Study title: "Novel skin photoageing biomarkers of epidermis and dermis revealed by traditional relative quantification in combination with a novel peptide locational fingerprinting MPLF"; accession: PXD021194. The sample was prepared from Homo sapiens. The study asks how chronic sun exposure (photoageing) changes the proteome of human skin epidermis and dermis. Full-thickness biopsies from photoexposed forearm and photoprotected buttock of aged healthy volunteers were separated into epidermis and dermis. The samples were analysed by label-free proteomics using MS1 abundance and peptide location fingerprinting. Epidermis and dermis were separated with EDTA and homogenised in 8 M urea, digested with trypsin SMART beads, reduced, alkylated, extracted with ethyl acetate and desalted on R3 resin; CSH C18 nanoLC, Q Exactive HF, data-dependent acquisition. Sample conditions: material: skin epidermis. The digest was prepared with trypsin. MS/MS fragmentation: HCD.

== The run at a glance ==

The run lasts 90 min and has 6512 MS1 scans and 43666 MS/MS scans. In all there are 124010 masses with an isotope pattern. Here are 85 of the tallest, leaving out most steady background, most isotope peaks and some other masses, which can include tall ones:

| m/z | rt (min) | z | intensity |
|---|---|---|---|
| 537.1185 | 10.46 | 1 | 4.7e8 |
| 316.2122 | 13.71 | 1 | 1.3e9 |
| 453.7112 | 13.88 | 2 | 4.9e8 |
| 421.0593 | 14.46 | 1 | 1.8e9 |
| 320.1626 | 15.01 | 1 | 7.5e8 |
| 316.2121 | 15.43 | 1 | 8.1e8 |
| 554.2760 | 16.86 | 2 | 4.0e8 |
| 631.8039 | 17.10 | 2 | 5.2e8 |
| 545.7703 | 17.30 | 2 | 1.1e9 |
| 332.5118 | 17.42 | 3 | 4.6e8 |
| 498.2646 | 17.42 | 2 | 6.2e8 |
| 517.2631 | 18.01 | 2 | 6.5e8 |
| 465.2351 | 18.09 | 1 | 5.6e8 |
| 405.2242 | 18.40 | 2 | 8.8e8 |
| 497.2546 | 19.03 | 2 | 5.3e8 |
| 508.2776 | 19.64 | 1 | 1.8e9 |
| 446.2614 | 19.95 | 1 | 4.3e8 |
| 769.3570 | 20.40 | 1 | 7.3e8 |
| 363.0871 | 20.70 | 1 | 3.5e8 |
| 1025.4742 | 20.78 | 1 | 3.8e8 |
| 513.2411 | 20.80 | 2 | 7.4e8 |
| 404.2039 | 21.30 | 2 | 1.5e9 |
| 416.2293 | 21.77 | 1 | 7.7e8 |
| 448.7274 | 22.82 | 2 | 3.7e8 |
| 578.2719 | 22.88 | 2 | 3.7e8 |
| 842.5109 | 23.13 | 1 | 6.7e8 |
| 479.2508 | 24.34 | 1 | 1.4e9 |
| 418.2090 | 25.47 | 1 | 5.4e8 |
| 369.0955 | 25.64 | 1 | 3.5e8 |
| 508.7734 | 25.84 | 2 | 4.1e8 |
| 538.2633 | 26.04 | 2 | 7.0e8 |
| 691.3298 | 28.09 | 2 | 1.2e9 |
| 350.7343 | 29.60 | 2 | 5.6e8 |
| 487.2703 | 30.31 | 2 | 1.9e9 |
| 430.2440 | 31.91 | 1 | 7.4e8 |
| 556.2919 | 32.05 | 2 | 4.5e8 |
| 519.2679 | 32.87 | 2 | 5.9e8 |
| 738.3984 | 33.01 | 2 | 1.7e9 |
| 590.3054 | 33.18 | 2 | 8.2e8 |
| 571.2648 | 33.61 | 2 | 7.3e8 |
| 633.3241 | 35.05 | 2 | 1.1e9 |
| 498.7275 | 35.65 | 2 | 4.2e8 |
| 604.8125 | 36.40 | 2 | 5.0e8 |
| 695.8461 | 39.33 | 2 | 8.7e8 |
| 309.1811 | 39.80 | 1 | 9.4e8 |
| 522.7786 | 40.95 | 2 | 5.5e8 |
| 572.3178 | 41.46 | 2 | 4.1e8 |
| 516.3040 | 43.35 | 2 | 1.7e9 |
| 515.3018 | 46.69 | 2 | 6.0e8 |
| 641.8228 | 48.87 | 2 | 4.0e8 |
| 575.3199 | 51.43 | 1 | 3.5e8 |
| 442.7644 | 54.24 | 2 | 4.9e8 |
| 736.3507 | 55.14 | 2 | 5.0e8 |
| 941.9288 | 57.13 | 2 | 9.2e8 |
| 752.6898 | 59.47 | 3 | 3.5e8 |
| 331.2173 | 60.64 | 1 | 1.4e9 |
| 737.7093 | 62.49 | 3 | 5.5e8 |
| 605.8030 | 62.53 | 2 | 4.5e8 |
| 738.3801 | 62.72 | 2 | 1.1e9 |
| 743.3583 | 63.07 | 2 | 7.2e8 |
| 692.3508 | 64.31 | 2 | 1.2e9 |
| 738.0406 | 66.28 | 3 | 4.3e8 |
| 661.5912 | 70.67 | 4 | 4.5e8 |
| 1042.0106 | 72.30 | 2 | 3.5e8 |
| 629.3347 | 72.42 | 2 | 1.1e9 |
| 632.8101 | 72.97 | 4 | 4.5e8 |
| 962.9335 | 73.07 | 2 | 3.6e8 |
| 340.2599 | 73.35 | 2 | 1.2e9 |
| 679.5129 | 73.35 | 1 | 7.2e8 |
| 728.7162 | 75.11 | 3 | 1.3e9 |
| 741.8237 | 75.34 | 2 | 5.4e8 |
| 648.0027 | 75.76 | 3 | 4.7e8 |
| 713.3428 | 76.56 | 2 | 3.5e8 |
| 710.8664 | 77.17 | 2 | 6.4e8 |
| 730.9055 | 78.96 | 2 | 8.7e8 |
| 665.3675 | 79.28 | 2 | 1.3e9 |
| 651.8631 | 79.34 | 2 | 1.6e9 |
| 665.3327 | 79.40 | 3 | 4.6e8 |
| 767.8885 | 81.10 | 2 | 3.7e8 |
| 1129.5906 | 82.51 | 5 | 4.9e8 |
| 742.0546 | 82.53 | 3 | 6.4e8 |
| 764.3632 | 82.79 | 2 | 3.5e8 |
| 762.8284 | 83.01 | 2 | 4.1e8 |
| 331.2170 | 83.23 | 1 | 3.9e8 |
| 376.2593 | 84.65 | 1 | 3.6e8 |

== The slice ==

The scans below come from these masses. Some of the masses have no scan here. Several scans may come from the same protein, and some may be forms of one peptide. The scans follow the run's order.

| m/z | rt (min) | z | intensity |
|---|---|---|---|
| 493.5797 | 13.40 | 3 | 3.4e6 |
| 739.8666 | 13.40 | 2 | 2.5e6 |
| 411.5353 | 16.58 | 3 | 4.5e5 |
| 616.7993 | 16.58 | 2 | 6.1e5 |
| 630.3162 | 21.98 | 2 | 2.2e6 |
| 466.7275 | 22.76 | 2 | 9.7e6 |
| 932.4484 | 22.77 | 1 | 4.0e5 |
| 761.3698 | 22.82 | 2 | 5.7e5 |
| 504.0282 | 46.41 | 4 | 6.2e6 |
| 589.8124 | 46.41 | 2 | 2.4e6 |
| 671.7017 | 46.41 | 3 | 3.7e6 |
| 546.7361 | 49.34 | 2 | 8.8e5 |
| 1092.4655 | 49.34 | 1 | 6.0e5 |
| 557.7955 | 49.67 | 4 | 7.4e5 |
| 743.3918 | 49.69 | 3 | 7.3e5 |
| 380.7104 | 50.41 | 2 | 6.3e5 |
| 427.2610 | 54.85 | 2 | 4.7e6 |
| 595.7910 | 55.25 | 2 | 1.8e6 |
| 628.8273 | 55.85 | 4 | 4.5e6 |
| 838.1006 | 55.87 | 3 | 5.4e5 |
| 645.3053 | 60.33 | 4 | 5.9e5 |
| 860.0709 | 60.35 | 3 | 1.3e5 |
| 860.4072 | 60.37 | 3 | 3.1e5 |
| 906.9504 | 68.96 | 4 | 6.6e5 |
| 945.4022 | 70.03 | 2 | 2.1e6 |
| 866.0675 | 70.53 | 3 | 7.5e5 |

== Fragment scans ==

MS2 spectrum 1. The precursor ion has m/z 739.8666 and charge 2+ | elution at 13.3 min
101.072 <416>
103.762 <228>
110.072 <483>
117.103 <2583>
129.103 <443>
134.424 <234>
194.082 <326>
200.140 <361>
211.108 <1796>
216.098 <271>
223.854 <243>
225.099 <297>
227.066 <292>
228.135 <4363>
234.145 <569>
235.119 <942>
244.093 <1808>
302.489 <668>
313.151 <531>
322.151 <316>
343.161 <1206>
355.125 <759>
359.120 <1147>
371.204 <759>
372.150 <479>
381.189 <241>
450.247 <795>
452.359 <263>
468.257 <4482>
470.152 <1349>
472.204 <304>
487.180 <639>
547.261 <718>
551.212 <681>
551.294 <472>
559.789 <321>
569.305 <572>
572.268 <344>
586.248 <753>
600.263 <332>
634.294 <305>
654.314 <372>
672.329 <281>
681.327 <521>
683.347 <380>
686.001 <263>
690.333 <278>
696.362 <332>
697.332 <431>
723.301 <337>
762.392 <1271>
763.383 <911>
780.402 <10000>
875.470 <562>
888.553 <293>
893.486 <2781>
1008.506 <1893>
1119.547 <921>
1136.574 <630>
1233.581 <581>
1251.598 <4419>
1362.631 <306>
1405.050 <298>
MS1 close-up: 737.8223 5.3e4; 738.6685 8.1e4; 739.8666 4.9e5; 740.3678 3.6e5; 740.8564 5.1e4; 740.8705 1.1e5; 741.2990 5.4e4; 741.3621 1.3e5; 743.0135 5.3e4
Peaks accounted for:
y7	780.402
y4	468.257
y11	1251.598
b2	228.135
y8	893.486
y9	1008.506
int. QD	244.093
b2-NH3	211.108
y7-H2O	762.392
b3	343.161
int. DQD	359.120
int. PH	235.119
y10-NH3	1119.547
y4-H2O	450.247
y3	371.204
b5	586.248
int. PNTPH	547.261
int. QDQD	487.180
y10	1136.574
y11-H2O	1233.581
y5	569.305
y2	234.145
y8-H2O	875.470
int. PNT	313.151
b6-H2O	681.327
Imm-H	110.072
int. QDQ	372.150
y5-H2O	551.294
y1-H2O	129.103
Imm-Q	101.072
y6	683.347
a2	200.140
y10-H2O++	559.789
int. PHS	322.151
y12-NH3	1362.631
int. PNTPHS	634.294
int. DQDL	472.204
int. HS	225.099
y12++	690.333
int. NT	216.098
Peptide: VQDQDLPNTPHSK
Assignment confidence: 99%
Other contenders: none found

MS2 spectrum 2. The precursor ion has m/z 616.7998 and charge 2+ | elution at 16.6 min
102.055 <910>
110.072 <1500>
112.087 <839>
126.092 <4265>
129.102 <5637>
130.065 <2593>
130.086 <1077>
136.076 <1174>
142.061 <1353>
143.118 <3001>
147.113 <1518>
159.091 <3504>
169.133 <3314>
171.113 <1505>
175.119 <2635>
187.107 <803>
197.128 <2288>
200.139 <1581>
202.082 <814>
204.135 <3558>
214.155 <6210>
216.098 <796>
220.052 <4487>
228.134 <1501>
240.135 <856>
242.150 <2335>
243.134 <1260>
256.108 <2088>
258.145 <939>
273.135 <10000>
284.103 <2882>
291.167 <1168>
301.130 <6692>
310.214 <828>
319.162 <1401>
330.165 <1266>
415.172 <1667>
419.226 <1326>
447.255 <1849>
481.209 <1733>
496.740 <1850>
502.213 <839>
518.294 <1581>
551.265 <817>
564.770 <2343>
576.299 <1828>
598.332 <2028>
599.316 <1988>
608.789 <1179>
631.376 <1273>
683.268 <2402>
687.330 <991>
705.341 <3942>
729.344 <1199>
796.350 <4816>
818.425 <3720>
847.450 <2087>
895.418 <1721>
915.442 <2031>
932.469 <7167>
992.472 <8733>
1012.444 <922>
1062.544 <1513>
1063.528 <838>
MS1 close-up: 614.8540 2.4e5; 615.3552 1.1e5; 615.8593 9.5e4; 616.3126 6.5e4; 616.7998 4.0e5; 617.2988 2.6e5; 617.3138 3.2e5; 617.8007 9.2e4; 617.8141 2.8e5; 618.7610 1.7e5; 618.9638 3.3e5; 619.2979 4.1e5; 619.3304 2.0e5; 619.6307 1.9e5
Peaks accounted for:
a2	273.135
y8	932.469
b2	301.130
y1-H2O	129.102
y6	705.341
y7	818.425
y2	204.135
Imm-W	159.091
b2-NH3	284.103
y8-NH3	915.442
y4	447.255
y5	576.299
b3	415.172
y1	147.113
y3	319.162
y1-NH3	130.086
y6-H2O	687.330
b8-NH3	1012.444
Imm-E	102.055
int. EEKD	502.213
y9-NH3++	551.265
y2-NH3	187.107
Peptide: NWNIEEKDGK
Assignment confidence: 99%
Other contenders: none found

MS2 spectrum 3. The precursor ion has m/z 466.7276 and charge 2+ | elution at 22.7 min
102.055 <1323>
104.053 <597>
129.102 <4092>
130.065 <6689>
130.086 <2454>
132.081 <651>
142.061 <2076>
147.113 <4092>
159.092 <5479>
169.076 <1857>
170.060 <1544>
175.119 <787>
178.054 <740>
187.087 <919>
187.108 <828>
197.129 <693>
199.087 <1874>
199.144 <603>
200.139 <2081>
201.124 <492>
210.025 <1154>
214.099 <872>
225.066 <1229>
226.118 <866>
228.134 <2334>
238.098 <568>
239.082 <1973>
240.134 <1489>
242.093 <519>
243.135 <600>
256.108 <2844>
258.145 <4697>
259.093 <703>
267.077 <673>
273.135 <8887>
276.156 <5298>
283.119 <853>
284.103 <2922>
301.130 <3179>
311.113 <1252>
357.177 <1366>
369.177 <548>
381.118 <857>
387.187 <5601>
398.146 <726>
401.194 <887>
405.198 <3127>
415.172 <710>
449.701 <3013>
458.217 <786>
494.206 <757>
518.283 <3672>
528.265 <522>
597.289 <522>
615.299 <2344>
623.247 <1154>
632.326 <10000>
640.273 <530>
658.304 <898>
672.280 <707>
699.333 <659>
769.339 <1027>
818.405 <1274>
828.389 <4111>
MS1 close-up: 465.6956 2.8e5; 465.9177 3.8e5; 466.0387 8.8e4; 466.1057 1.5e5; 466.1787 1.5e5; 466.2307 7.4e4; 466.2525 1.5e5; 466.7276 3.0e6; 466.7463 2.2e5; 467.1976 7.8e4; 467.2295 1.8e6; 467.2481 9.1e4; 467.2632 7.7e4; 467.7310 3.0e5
Against scan 2, the neutral mass is about 300.14 Da lighter. The peaks in common include that scan's b2, b3 and y1. Moved by the same mass: that scan's y5 to 276.156 (y2 here), y6 to 405.198 (y3 here), y7 to 518.283 (y4 here), y8 to 632.326 (y5 here).
Peaks accounted for:
y5	632.326
a2	273.135
y3-H2O	387.187
Imm-W	159.092
y2	276.156
y2-H2O	258.145
y1-H2O	129.102
y1	147.113
y4	518.283
b2	301.130
y3	405.198
b2-NH3	284.103
y1-NH3	130.086
y5-NH3	615.299
int. NI	228.134
int. NI-CO	200.139
int. NIE	357.177
Imm-E	102.055
y6	818.405
y6-NH3++	401.194
b2-H2O	283.119
p-NH3++	458.217
b3-NH3	398.146
b3	415.172
int. EE	259.093
int. IE	243.135
b5-NH3	640.273
Peptide: NWNIEEK
Assignment confidence: 99%
Other contenders: none found

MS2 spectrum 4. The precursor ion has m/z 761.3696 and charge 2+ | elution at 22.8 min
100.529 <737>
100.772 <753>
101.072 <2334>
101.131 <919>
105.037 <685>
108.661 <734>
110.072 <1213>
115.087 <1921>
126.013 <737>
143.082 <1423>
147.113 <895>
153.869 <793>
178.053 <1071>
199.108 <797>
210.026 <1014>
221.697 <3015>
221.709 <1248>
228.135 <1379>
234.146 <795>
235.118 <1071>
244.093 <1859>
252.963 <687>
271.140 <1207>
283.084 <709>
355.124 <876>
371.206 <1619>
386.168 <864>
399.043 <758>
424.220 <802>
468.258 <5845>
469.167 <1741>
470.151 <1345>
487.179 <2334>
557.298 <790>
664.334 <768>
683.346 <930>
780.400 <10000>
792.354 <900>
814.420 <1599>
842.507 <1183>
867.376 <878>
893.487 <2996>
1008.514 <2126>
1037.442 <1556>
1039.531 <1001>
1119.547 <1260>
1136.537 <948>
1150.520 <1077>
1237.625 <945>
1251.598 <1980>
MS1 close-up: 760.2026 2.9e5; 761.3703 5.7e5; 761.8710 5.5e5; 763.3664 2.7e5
Compared with scan 1, this peptide measures about 43.01 Da heavier. The peaks in common include that scan's y2, y3, y4, y6, y7, y8, y9 and y11. Shifted by that mass: scan 1's b2 to 271.140, b3 to 386.168.
Peaks accounted for:
y7	780.400
y4	468.258
y8	893.487
Imm-Q	101.072
int. QDQD	487.179
y9	1008.514
y11	1251.598
a1	115.087
int. QD	244.093
y3	371.206
b1	143.082
y10-NH3	1119.547
Imm-H	110.072
b2	271.140
int. PH	235.118
y6	683.346
y1	147.113
b3	386.168
int. TP	199.108
y2	234.146
Peptide: (carb)-VQDQDLPNTPHSK
Assignment confidence: 85%
Other contenders: none of these, 15%

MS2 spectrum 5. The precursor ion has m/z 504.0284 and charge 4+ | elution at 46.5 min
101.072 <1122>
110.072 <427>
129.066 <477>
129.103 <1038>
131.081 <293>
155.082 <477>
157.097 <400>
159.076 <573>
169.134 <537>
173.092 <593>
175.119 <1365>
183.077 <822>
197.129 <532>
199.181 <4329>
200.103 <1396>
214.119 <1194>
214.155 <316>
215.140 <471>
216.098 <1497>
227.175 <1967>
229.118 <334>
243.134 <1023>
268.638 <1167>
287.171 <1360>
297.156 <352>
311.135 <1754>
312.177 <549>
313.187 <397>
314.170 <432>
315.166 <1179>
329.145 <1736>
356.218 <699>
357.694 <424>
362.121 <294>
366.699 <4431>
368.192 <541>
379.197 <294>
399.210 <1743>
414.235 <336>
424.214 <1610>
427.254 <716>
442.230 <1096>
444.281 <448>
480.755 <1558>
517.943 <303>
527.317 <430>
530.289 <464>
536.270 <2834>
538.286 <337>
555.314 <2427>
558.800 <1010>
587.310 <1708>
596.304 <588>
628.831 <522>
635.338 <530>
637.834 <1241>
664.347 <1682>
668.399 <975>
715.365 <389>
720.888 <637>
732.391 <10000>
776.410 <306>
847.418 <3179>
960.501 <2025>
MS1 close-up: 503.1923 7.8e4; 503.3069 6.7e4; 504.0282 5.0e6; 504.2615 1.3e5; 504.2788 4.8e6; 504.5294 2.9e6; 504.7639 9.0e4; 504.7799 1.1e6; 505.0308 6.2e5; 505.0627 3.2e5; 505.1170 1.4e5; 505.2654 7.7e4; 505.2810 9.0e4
Peaks accounted for:
y6	732.391
y6++	366.699
a2	199.181
y7	847.418
y4	536.270
b5	555.314
y8	960.501
b2	227.175
int. EAQ-H2O	311.135
y3	399.210
int. EAQ	329.145
y11++	587.310
y13-H2O++	664.347
y7++	424.214
y8++	480.755
int. TGG	216.098
int. AQ	200.103
y1	175.119
y12++	637.834
int. GGV	214.119
int. TGGV	315.166
y4++	268.638
Imm-Q	101.072
int. LEAQ	442.230
int. GV-CO	129.103
int. LE	243.134
y10++	558.800
b6	668.399
b4	427.254
b3	356.218
y14-H2O++	720.888
int. AT	173.092
int. TG	159.076
y2	312.177
int. PV-CO	169.134
int. PV	197.129
y5	635.338
y12-H2O++	628.831
int. AT-H2O	155.082
int. LE-CO	215.140
y9++	530.289
int. LEA	314.170
a5	527.317
Imm-H	110.072
y6-H2O++	357.694
int. GV	157.097
int. AQI	313.187
y6-NH3	715.365
b5-NH3	538.286
int. QIAT	414.235
int. ID	229.118
int. TG-CO	131.081
Peptide: LLEAQIATGGVIDPVHSHR
Assignment confidence: 99%
Other contenders: none found

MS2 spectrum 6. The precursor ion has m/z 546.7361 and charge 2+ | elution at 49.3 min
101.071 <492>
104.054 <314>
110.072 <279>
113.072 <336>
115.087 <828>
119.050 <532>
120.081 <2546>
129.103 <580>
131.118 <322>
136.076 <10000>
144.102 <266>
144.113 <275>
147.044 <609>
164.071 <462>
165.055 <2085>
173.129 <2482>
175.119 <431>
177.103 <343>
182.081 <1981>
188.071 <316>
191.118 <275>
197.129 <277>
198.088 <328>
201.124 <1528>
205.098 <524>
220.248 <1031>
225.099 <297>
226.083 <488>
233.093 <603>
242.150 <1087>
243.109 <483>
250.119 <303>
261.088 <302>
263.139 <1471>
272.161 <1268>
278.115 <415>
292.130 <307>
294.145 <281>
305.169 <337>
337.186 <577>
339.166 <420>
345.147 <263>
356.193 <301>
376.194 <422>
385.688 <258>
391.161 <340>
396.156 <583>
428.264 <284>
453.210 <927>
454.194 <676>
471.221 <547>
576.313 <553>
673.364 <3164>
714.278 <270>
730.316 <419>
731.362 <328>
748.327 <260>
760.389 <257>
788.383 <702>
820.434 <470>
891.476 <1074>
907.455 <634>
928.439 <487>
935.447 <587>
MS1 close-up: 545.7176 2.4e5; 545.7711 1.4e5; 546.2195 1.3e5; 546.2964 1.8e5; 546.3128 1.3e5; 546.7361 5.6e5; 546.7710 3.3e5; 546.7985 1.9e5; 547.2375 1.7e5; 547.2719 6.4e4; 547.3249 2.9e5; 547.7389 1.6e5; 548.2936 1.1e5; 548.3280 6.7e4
Peaks accounted for:
Imm-Y	136.076
y1	182.081
b4-H2O	453.210
b4-NH3	454.194
b4	471.221
a1	101.071
b2-NH3	226.083
b2	243.109
y1-H2O	164.071
b3-NH3	339.166
b6-H2O	730.316
b3	356.193
b2-H2O	225.099
y2	345.147
b6	748.327
Peptide: QNLDYNYY
Assignment confidence: 98%
Other contenders: none found

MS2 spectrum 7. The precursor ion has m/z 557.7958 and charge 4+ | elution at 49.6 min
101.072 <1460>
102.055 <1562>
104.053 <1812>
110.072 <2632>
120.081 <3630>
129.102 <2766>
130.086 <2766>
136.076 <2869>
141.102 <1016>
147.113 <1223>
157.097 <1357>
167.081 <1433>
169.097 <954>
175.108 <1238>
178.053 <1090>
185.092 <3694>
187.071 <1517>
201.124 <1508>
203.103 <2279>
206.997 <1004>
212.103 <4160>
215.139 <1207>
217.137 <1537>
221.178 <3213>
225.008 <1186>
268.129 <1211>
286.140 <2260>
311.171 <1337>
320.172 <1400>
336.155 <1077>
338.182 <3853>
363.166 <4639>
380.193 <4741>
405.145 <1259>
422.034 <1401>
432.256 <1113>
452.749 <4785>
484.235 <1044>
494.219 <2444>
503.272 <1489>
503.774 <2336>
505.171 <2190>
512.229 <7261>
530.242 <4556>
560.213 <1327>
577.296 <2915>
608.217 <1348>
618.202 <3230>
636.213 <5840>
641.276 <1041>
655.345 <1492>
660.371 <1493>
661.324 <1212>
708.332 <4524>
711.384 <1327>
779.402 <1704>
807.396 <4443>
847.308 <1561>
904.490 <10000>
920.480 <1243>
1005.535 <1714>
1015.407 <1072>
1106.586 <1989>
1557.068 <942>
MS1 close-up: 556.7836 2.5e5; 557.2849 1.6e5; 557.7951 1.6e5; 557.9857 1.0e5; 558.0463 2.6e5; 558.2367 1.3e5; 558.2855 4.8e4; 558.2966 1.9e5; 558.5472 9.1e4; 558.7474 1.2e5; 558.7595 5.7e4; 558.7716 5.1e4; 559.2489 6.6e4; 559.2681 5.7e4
Peaks accounted for:
y7	904.490
y7++	452.749
b7	708.332
b8	807.396
b3	338.182
Imm-F	120.081
y1-H2O	129.102
y1-NH3	130.086
Imm-H	110.072
y9	1106.586
y8	1005.535
a8	779.402
Imm-E	102.055
b2	201.124
y5	660.371
y8++	503.272
b3-H2O	320.172
y12++	711.384
b9	920.480
y1	147.113
y3	432.256
Peptide: SIHPDTGVITTTTPFLDREK
Assignment confidence: 99%
Other contenders: none found

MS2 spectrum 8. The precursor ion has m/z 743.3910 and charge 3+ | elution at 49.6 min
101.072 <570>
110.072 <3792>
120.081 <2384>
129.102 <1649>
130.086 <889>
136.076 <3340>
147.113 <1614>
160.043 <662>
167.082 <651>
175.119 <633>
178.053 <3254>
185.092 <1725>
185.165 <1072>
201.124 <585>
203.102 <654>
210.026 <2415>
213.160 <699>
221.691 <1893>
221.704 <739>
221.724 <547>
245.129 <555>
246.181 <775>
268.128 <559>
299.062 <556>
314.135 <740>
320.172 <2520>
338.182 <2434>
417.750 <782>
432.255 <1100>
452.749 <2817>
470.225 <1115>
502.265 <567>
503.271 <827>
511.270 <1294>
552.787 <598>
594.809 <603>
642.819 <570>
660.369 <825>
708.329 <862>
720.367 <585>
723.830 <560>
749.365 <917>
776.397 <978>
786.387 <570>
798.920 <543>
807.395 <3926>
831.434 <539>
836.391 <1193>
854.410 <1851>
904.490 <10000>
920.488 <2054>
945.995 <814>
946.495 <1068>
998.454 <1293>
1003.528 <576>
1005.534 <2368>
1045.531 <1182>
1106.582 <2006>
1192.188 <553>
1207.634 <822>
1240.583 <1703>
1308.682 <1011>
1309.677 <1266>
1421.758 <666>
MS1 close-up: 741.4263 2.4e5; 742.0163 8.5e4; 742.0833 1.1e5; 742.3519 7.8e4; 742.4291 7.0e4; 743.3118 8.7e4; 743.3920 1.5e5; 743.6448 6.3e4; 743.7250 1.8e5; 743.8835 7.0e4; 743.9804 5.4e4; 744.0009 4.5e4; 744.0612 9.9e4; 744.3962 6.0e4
The same neutral mass as scan 7, at another charge and at about the same time. Shared peaks include that scan's y1, y3, y5, y7, y7++, y8, y8++ and y9.
Peaks accounted for:
y7	904.490
b8	807.395
Imm-H	110.072
y7++	452.749
b3-H2O	320.172
b3	338.182
Imm-F	120.081
y8	1005.534
b9	920.488
y9	1106.582
int. TT-H2O	185.092
y1-H2O	129.102
y1	147.113
b10++	511.270
y11 isotope	1309.677
int. PDTGV	470.225
y3	432.255
int. VI-CO	185.165
y17++ isotope	946.495
y11	1308.682
y1-NH3	130.086
b7	708.329
y8++	503.271
y5	660.369
y10	1207.634
y17++	945.995
int. PDT	314.135
int. VI	213.160
y12	1421.758
int. TT	203.102
b11-H2O++	552.787
b2	201.124
b10-H2O	1003.528
b10-H2O++	502.265
int. PF	245.129
y15-NH3++	831.434
Peptide: SIHPDTGVITTTTPFLDREK
Assignment confidence: 99%
Other contenders: none found

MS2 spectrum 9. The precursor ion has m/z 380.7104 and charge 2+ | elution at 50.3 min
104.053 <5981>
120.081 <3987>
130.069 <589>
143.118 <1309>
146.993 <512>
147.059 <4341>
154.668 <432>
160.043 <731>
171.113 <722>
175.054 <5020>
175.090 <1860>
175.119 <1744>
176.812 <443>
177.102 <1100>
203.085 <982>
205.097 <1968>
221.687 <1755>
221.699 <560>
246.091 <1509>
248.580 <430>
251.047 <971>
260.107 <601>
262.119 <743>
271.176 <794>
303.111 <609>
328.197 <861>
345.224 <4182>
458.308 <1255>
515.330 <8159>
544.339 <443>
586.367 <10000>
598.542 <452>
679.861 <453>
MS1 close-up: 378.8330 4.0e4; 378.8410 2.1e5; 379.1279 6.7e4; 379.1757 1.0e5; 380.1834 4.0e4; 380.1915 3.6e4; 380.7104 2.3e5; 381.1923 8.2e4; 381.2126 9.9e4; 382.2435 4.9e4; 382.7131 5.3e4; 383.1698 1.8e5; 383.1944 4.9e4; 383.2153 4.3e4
Peaks accounted for:
y6	586.367
y5	515.330
Imm-M	104.053
b1	175.054
a1	147.059
y1	175.119
b2	246.091
y4	458.308
b3	303.111
Peptide: (carb)-MAGALVR
Assignment confidence: 75%
Other contenders: (carb)-MAGLAVR, 10%; none of these, 15%
Two adjacent residues could be the other way round.

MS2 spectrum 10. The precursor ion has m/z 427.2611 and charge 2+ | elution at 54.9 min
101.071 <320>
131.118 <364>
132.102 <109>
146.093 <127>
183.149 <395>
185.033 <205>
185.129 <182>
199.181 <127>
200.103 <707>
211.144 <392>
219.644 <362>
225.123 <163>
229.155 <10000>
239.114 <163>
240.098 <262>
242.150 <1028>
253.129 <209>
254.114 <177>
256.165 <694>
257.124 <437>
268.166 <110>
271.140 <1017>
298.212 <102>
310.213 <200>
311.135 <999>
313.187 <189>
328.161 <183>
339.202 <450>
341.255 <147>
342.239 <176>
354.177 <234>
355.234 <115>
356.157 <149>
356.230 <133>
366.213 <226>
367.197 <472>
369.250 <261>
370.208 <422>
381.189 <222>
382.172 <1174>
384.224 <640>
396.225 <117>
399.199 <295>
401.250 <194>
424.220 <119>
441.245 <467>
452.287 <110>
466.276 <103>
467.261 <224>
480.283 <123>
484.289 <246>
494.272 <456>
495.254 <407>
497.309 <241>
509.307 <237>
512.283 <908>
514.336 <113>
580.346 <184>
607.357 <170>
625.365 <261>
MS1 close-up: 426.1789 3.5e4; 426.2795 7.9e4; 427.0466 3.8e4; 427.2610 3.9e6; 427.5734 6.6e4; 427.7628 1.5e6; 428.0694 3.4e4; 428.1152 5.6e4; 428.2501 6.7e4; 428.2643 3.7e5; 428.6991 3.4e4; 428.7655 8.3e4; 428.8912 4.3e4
Peaks accounted for:
y2	229.155
b2	242.150
int. QAA	271.140
b5	512.283
int. QA	200.103
int. AAL	256.165
int. QAAL	384.224
b4	441.245
b5-H2O	494.272
int. QQ	257.124
b3	370.208
b5-NH3	495.254
y2-H2O	211.144
Imm-Q	101.071
int. QQAA	399.199
b6	625.365
a5	484.289
int. QQA	328.161
int. AL	185.129
y3	342.239
b6-H2O	607.357
b2-NH3	225.123
b4-NH3	424.220
y1	132.102
Peptide: LQQAALPL
Assignment confidence: 50%
Other contenders: LQQAAIPL, 50%
The sequence fits with Ile and with Leu.

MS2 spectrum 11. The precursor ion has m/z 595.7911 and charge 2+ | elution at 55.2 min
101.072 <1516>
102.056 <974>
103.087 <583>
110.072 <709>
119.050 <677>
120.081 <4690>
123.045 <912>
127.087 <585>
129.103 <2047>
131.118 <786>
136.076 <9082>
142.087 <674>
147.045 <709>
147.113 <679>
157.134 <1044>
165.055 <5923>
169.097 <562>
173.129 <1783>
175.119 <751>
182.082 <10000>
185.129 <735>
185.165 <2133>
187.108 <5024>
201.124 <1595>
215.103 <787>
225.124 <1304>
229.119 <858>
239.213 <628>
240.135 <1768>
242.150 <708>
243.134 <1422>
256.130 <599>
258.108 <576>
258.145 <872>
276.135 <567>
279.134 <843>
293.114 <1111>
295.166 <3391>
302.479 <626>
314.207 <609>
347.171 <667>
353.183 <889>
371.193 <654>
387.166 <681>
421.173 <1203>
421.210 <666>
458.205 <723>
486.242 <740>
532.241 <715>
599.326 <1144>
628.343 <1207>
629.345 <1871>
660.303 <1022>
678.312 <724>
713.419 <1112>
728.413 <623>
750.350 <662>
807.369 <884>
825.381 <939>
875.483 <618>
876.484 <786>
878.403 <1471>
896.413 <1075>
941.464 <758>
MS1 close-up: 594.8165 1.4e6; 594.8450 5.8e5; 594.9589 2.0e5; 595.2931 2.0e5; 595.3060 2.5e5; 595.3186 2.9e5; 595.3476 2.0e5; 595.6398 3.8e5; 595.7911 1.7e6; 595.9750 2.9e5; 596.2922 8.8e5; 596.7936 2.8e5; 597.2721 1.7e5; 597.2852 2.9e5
Peaks accounted for:
y1	182.082
Imm-Y	136.076
Imm-F	120.081
y2	295.166
b2-H2O	240.135
Imm-Q	101.072
b7-H2O	878.403
int. YEQ	421.173
int. YE	293.114
b7	896.413
int. AL-CO	157.134
b5-H2O	660.303
a1	102.056
b6	825.381
b6-H2O	807.369
b2	258.145
int. AL	185.129
b5	678.312
b4-H2O	532.241
int. QFA	347.171
b3	421.210
int. EQ	258.108
int. QF	276.135
Peptide: EKYEQFALY
Assignment confidence: 99%
Other contenders: none found

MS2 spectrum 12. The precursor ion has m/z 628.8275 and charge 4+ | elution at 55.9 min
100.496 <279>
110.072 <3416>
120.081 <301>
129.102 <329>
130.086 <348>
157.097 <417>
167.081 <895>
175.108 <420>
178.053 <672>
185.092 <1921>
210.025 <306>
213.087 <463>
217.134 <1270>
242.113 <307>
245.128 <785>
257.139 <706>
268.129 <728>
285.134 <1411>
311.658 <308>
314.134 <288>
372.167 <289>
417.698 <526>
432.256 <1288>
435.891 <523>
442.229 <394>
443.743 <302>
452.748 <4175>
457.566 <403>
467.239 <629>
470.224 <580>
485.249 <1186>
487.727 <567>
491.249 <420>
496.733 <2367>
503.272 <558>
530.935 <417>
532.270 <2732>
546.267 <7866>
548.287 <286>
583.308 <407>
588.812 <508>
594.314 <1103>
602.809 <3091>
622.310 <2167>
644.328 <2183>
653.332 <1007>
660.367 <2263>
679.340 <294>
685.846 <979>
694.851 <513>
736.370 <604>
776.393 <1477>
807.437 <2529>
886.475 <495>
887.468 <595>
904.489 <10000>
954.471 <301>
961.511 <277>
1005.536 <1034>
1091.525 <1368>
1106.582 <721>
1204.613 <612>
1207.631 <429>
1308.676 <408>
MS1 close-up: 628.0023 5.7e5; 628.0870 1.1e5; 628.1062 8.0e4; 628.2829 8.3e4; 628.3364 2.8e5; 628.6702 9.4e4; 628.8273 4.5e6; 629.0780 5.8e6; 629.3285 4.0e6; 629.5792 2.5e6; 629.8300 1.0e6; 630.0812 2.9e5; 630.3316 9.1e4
Against scan 7, the neutral mass is about 284.13 Da heavier. Recurring here: scan 7's y3, y5, y7, y7++, y8, y8++ and y9. Shifted by that mass: scan 7's b2 to 485.249 (b4 here), b3 to 622.310 (b5 here), b8 to 1091.525 (b10 here), b9 to 1204.613 (b11 here).
Peaks accounted for:
y7	904.489
b10++	546.267
y7++	452.748
Imm-H	110.072
b11++	602.809
y6	807.437
b9++	496.733
y5	660.367
b12-H2O++	644.328
b5	622.310
int. PD-CO	185.092
b2	285.134
b10	1091.525
y3	432.256
int. PF-CO	217.134
b4	485.249
a5	594.314
y8	1005.536
b12++	653.332
int. PF	245.128
y9	1106.582
a2	257.139
b4-H2O	467.239
b11	1204.613
y7-NH3	887.468
int. PDTGV	470.224
b9-H2O++	487.727
y8++	503.272
b7++	417.698
b12+++	435.891
b13-H2O++	694.851
y7-H2O	886.475
int. PD	213.087
y10	1207.631
int. GV	157.097
y11	1308.676
int. PDTGVI	583.308
y1-NH3	130.086
y1-H2O	129.102
b5++	311.658
y7-H2O++	443.743
Imm-F	120.081
b3	372.167
int. PDT	314.134
Peptide: HFSIHPDTGVITTTTPFLDREK
Assignment confidence: 99%
Other contenders: none found

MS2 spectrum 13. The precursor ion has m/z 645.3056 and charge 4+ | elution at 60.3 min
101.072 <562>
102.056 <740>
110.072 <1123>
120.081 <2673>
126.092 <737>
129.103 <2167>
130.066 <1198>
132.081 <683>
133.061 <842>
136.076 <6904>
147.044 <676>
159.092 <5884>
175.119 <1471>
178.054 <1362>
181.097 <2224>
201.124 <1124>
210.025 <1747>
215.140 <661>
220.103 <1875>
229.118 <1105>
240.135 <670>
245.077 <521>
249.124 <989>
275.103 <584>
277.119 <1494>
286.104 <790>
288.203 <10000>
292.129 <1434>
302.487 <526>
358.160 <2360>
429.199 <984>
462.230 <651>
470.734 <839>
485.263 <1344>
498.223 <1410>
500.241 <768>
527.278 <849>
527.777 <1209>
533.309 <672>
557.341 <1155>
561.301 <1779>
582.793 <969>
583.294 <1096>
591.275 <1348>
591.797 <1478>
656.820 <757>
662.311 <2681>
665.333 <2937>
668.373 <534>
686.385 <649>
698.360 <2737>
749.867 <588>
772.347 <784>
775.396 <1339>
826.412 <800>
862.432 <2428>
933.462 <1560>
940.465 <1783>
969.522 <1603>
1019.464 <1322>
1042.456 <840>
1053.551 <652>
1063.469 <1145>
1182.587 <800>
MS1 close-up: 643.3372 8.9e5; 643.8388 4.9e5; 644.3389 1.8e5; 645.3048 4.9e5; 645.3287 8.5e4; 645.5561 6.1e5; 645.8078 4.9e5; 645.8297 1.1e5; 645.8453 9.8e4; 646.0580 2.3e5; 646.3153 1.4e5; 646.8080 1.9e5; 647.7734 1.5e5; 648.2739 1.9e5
Peaks accounted for:
y2	288.203
Imm-Y	136.076
Imm-W	159.092
y11++	665.333
y6	698.360
Imm-F	120.081
y8	940.465
y5	561.301
int. FE	277.119
y10++	591.797
y1	175.119
b2	292.129
b9	1063.469
int. DL-CO	201.124
Imm-H	110.072
int. DL	229.118
y10-H2O++ isotope	583.294
int. FE-CO	249.124
y10-H2O++	582.793
y9++	527.278
y8++	470.734
y7	826.412
y10	1182.587
y11-NH3++	656.820
Imm-E	102.056
b4	533.309
y9	1053.551
b2-NH3	275.103
Imm-Q	101.072
int. DE	245.077
Peptide: YQKLGDEDNWFEINQHTGDLR
Assignment confidence: 99%
Other contenders: none found

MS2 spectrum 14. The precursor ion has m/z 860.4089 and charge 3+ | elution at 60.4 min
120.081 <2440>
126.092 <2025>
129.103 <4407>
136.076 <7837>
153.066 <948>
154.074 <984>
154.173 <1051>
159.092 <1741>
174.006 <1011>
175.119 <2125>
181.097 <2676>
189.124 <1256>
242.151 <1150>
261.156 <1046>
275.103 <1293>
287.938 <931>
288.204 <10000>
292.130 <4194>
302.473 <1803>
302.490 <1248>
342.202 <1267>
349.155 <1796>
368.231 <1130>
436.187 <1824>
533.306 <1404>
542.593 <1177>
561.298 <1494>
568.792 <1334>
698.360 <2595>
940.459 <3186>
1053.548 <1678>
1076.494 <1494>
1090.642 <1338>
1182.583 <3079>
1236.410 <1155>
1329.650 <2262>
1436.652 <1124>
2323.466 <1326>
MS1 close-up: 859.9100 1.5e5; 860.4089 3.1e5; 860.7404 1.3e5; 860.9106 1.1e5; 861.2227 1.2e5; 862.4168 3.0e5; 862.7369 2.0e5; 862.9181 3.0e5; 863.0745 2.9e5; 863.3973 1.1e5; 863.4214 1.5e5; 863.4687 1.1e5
Peaks accounted for:
y2	288.204
Imm-Y	136.076
b2	292.130
y8	940.459
y10	1182.583
y6	698.360
Imm-F	120.081
y11	1329.650
y1	175.119
Imm-W	159.092
y9	1053.548
y5	561.298
b4	533.306
b2-NH3	275.103
Peptide: YQKLGDEDNWFEINQHTGDLR as its M+1 isotope
Assignment confidence: 99%
Other contenders: none found

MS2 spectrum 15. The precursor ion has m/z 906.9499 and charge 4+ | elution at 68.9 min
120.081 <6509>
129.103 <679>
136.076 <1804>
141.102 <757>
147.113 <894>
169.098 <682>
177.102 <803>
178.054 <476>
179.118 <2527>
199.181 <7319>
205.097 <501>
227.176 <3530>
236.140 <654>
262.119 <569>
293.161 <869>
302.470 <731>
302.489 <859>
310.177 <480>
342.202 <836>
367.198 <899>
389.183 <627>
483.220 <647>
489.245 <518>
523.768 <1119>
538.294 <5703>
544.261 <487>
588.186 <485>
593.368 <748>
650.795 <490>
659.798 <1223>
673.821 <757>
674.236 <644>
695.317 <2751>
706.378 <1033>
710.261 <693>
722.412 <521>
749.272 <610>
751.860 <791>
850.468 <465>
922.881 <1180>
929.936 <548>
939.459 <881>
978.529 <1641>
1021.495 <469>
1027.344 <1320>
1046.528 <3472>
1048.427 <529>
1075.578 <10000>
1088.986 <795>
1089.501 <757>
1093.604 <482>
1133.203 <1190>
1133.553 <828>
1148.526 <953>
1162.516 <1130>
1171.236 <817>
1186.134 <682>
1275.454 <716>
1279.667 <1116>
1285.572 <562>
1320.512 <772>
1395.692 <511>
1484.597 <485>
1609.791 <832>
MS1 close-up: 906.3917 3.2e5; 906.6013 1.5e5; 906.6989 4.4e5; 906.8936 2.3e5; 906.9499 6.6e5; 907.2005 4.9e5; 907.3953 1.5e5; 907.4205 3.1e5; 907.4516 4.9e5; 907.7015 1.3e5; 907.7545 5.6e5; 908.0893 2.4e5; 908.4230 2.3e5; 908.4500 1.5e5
Peaks accounted for:
y10	1075.578
a2	199.181
Imm-F	120.081
y10++	538.294
b2	227.176
Imm-Y	136.076
y9	978.529
y31+++	1133.203
y12	1279.667
y3	367.198
y1	147.113
b3	342.202
y15	1609.791
int. GF-CO	177.102
int. PA-CO	141.102
y5	593.368
y22++	1186.134
int. PA	169.098
y1-H2O	129.103
int. PAGQE	483.220
y6	722.412
int. GF	205.097
b5	544.261
y2	310.177
y7	850.468
Peptide: IIDSDEGPEC(cam)HPPVKVIQSQDGFPAGQELLGYK as its M+1 isotope
Assignment confidence: 90%
Other contenders: none found

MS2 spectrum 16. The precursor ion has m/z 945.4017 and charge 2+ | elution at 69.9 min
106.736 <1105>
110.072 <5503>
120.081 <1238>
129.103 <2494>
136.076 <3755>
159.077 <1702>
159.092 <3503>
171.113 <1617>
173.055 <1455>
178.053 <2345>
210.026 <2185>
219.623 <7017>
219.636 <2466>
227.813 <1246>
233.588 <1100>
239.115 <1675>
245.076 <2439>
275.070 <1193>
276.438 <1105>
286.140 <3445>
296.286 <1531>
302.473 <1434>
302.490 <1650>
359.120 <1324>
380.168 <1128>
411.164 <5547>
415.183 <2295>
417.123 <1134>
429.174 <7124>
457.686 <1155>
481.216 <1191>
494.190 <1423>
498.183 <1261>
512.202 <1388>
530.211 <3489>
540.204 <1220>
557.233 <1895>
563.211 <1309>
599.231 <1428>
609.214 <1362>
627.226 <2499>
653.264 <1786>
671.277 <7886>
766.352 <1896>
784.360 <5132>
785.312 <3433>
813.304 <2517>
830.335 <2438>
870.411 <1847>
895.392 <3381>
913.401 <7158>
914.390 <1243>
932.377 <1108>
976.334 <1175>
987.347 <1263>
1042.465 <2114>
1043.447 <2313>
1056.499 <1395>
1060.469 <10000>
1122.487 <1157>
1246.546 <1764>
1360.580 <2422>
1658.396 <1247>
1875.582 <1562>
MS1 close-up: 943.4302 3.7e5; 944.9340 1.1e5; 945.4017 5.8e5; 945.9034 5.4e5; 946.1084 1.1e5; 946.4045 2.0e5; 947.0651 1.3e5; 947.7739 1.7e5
Peaks accounted for:
y9	1060.469
y6	671.277
y8	913.401
y4	429.174
y4-H2O	411.164
Imm-H	110.072
y7	784.360
Imm-W	159.092
b5	530.211
b3	286.140
y8-H2O	895.392
b7-NH3	813.304
b6-NH3	627.226
int. DE	245.076
b7	830.335
y9-NH3	1043.447
b4	415.183
y9-H2O	1042.465
y7-H2O	766.352
y5	557.233
y6-H2O	653.264
y10	1246.546
int. TG	159.077
int. HT	239.115
b2	171.113
y2-H2O	173.055
b5-H2O	512.202
int. EDN	359.120
Imm-F	120.081
y5-NH3	540.204
int. NQHT	481.216
int. GDED	417.123
int. NQH	380.168
Peptide: LGDEDNWFEINQHTGD
Assignment confidence: 99%
Other contenders: none found

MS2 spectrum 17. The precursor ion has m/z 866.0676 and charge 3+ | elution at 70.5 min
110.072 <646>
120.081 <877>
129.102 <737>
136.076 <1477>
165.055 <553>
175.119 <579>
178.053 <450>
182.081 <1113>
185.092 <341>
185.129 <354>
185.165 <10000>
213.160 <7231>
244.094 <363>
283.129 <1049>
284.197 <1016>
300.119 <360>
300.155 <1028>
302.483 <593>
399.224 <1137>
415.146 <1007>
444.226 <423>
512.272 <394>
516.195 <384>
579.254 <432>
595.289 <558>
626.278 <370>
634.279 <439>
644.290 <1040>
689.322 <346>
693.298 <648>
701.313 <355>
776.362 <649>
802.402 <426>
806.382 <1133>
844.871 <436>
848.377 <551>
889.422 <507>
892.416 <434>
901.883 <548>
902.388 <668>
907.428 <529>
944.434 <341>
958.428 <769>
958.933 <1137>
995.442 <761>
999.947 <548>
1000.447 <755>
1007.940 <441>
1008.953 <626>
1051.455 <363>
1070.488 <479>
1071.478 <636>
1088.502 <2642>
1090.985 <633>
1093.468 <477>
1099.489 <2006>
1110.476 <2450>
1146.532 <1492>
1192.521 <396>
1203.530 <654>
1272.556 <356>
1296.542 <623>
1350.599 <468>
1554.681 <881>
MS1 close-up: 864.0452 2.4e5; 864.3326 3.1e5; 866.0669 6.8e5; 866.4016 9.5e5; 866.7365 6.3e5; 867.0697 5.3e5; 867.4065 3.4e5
Peaks accounted for:
a2	185.165
b2	213.160
y9	1088.502
y19++	1099.489
Imm-Y	136.076
b4	399.224
y1	182.081
y2	283.129
int. PSDDTK	644.290
int. LAD	300.155
b3	284.197
int. DPSD	415.146
y13	1554.681
Imm-F	120.081
y10	1203.530
y6	776.362
int. PNTHEN	693.298
Imm-H	110.072
y9-NH3	1071.478
y19-NH3++	1090.985
y9-H2O	1070.488
y11	1350.599
y15++	892.416
int. PNTHE	579.254
y21++	1192.521
int. PSDDT	516.195
int. EN	244.094
int. DPS	300.119
int. LA	185.129
int. PS	185.092
Peptide: VLADPSDDTKGFFDPNTHENLTY
Assignment confidence: 99%
Other contenders: none found

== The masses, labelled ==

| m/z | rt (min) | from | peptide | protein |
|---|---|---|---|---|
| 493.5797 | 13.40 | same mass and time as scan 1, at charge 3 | VQDQDLPNTPHSK | DSC1 |
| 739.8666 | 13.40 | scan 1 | VQDQDLPNTPHSK | DSC1 |
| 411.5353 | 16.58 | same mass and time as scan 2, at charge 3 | NWNIEEKDGK | DSC1 |
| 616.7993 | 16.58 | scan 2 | NWNIEEKDGK | DSC1 |
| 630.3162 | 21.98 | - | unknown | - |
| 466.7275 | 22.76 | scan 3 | NWNIEEK | DSC1 |
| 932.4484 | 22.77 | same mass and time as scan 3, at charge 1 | NWNIEEK | DSC1 |
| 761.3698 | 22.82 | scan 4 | (carb)-VQDQDLPNTPHSK | DSC1 |
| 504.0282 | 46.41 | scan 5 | LLEAQIATGGVIDPVHSHR | PLEC (or a close relative) |
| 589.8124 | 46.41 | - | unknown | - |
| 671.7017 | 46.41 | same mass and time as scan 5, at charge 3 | LLEAQIATGGVIDPVHSHR | PLEC (or a close relative) |
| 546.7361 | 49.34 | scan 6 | QNLDYNYY | DSC1 |
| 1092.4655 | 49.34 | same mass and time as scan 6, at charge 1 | QNLDYNYY | DSC1 |
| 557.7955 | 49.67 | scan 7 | SIHPDTGVITTTTPFLDREK | DSC1 |
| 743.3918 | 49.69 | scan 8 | SIHPDTGVITTTTPFLDREK | DSC1 |
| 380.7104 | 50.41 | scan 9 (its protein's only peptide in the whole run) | (carb)-MAGALVR (uncertain) | MPC1, if the peptide is right (rests on one peptide) |
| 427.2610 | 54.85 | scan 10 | LQQAALPL (I or L uncertain) | CTRB2 (or a close relative) |
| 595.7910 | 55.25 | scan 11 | EKYEQFALY | DSC1 |
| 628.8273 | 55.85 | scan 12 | HFSIHPDTGVITTTTPFLDREK | DSC1 |
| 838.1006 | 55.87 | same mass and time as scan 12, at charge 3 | HFSIHPDTGVITTTTPFLDREK | DSC1 |
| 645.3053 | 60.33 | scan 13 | YQKLGDEDNWFEINQHTGDLR | DSC1 |
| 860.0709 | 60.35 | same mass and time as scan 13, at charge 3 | YQKLGDEDNWFEINQHTGDLR | DSC1 |
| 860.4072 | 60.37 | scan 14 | YQKLGDEDNWFEINQHTGDLR as its M+1 isotope | DSC1 |
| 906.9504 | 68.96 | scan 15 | IIDSDEGPEC(cam)HPPVKVIQSQDGFPAGQELLGYK as its M+1 isotope | DSC1 |
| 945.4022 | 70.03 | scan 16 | LGDEDNWFEINQHTGD | DSC1 |
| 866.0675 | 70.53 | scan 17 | VLADPSDDTKGFFDPNTHENLTY | PLEC (or a close relative) |

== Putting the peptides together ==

- Scans 1, 2, 3, 4, 6, 7, 8, 11, 12, 13, 14, 15 and 16: 10 peptides of Desmocollin-1 (DSC1, Q08554). These scans cover residues 203-211, 293-314, 377-389, 462-494, 508-528, 618-627 and 635-642 of its 894 residues.
- Scans 5 and 17: 2 peptides of Plectin (PLEC, Q15149). These scans cover residues 2942-2960 and 2979-3001 of its 4684 residues. Each could also come from a close relative.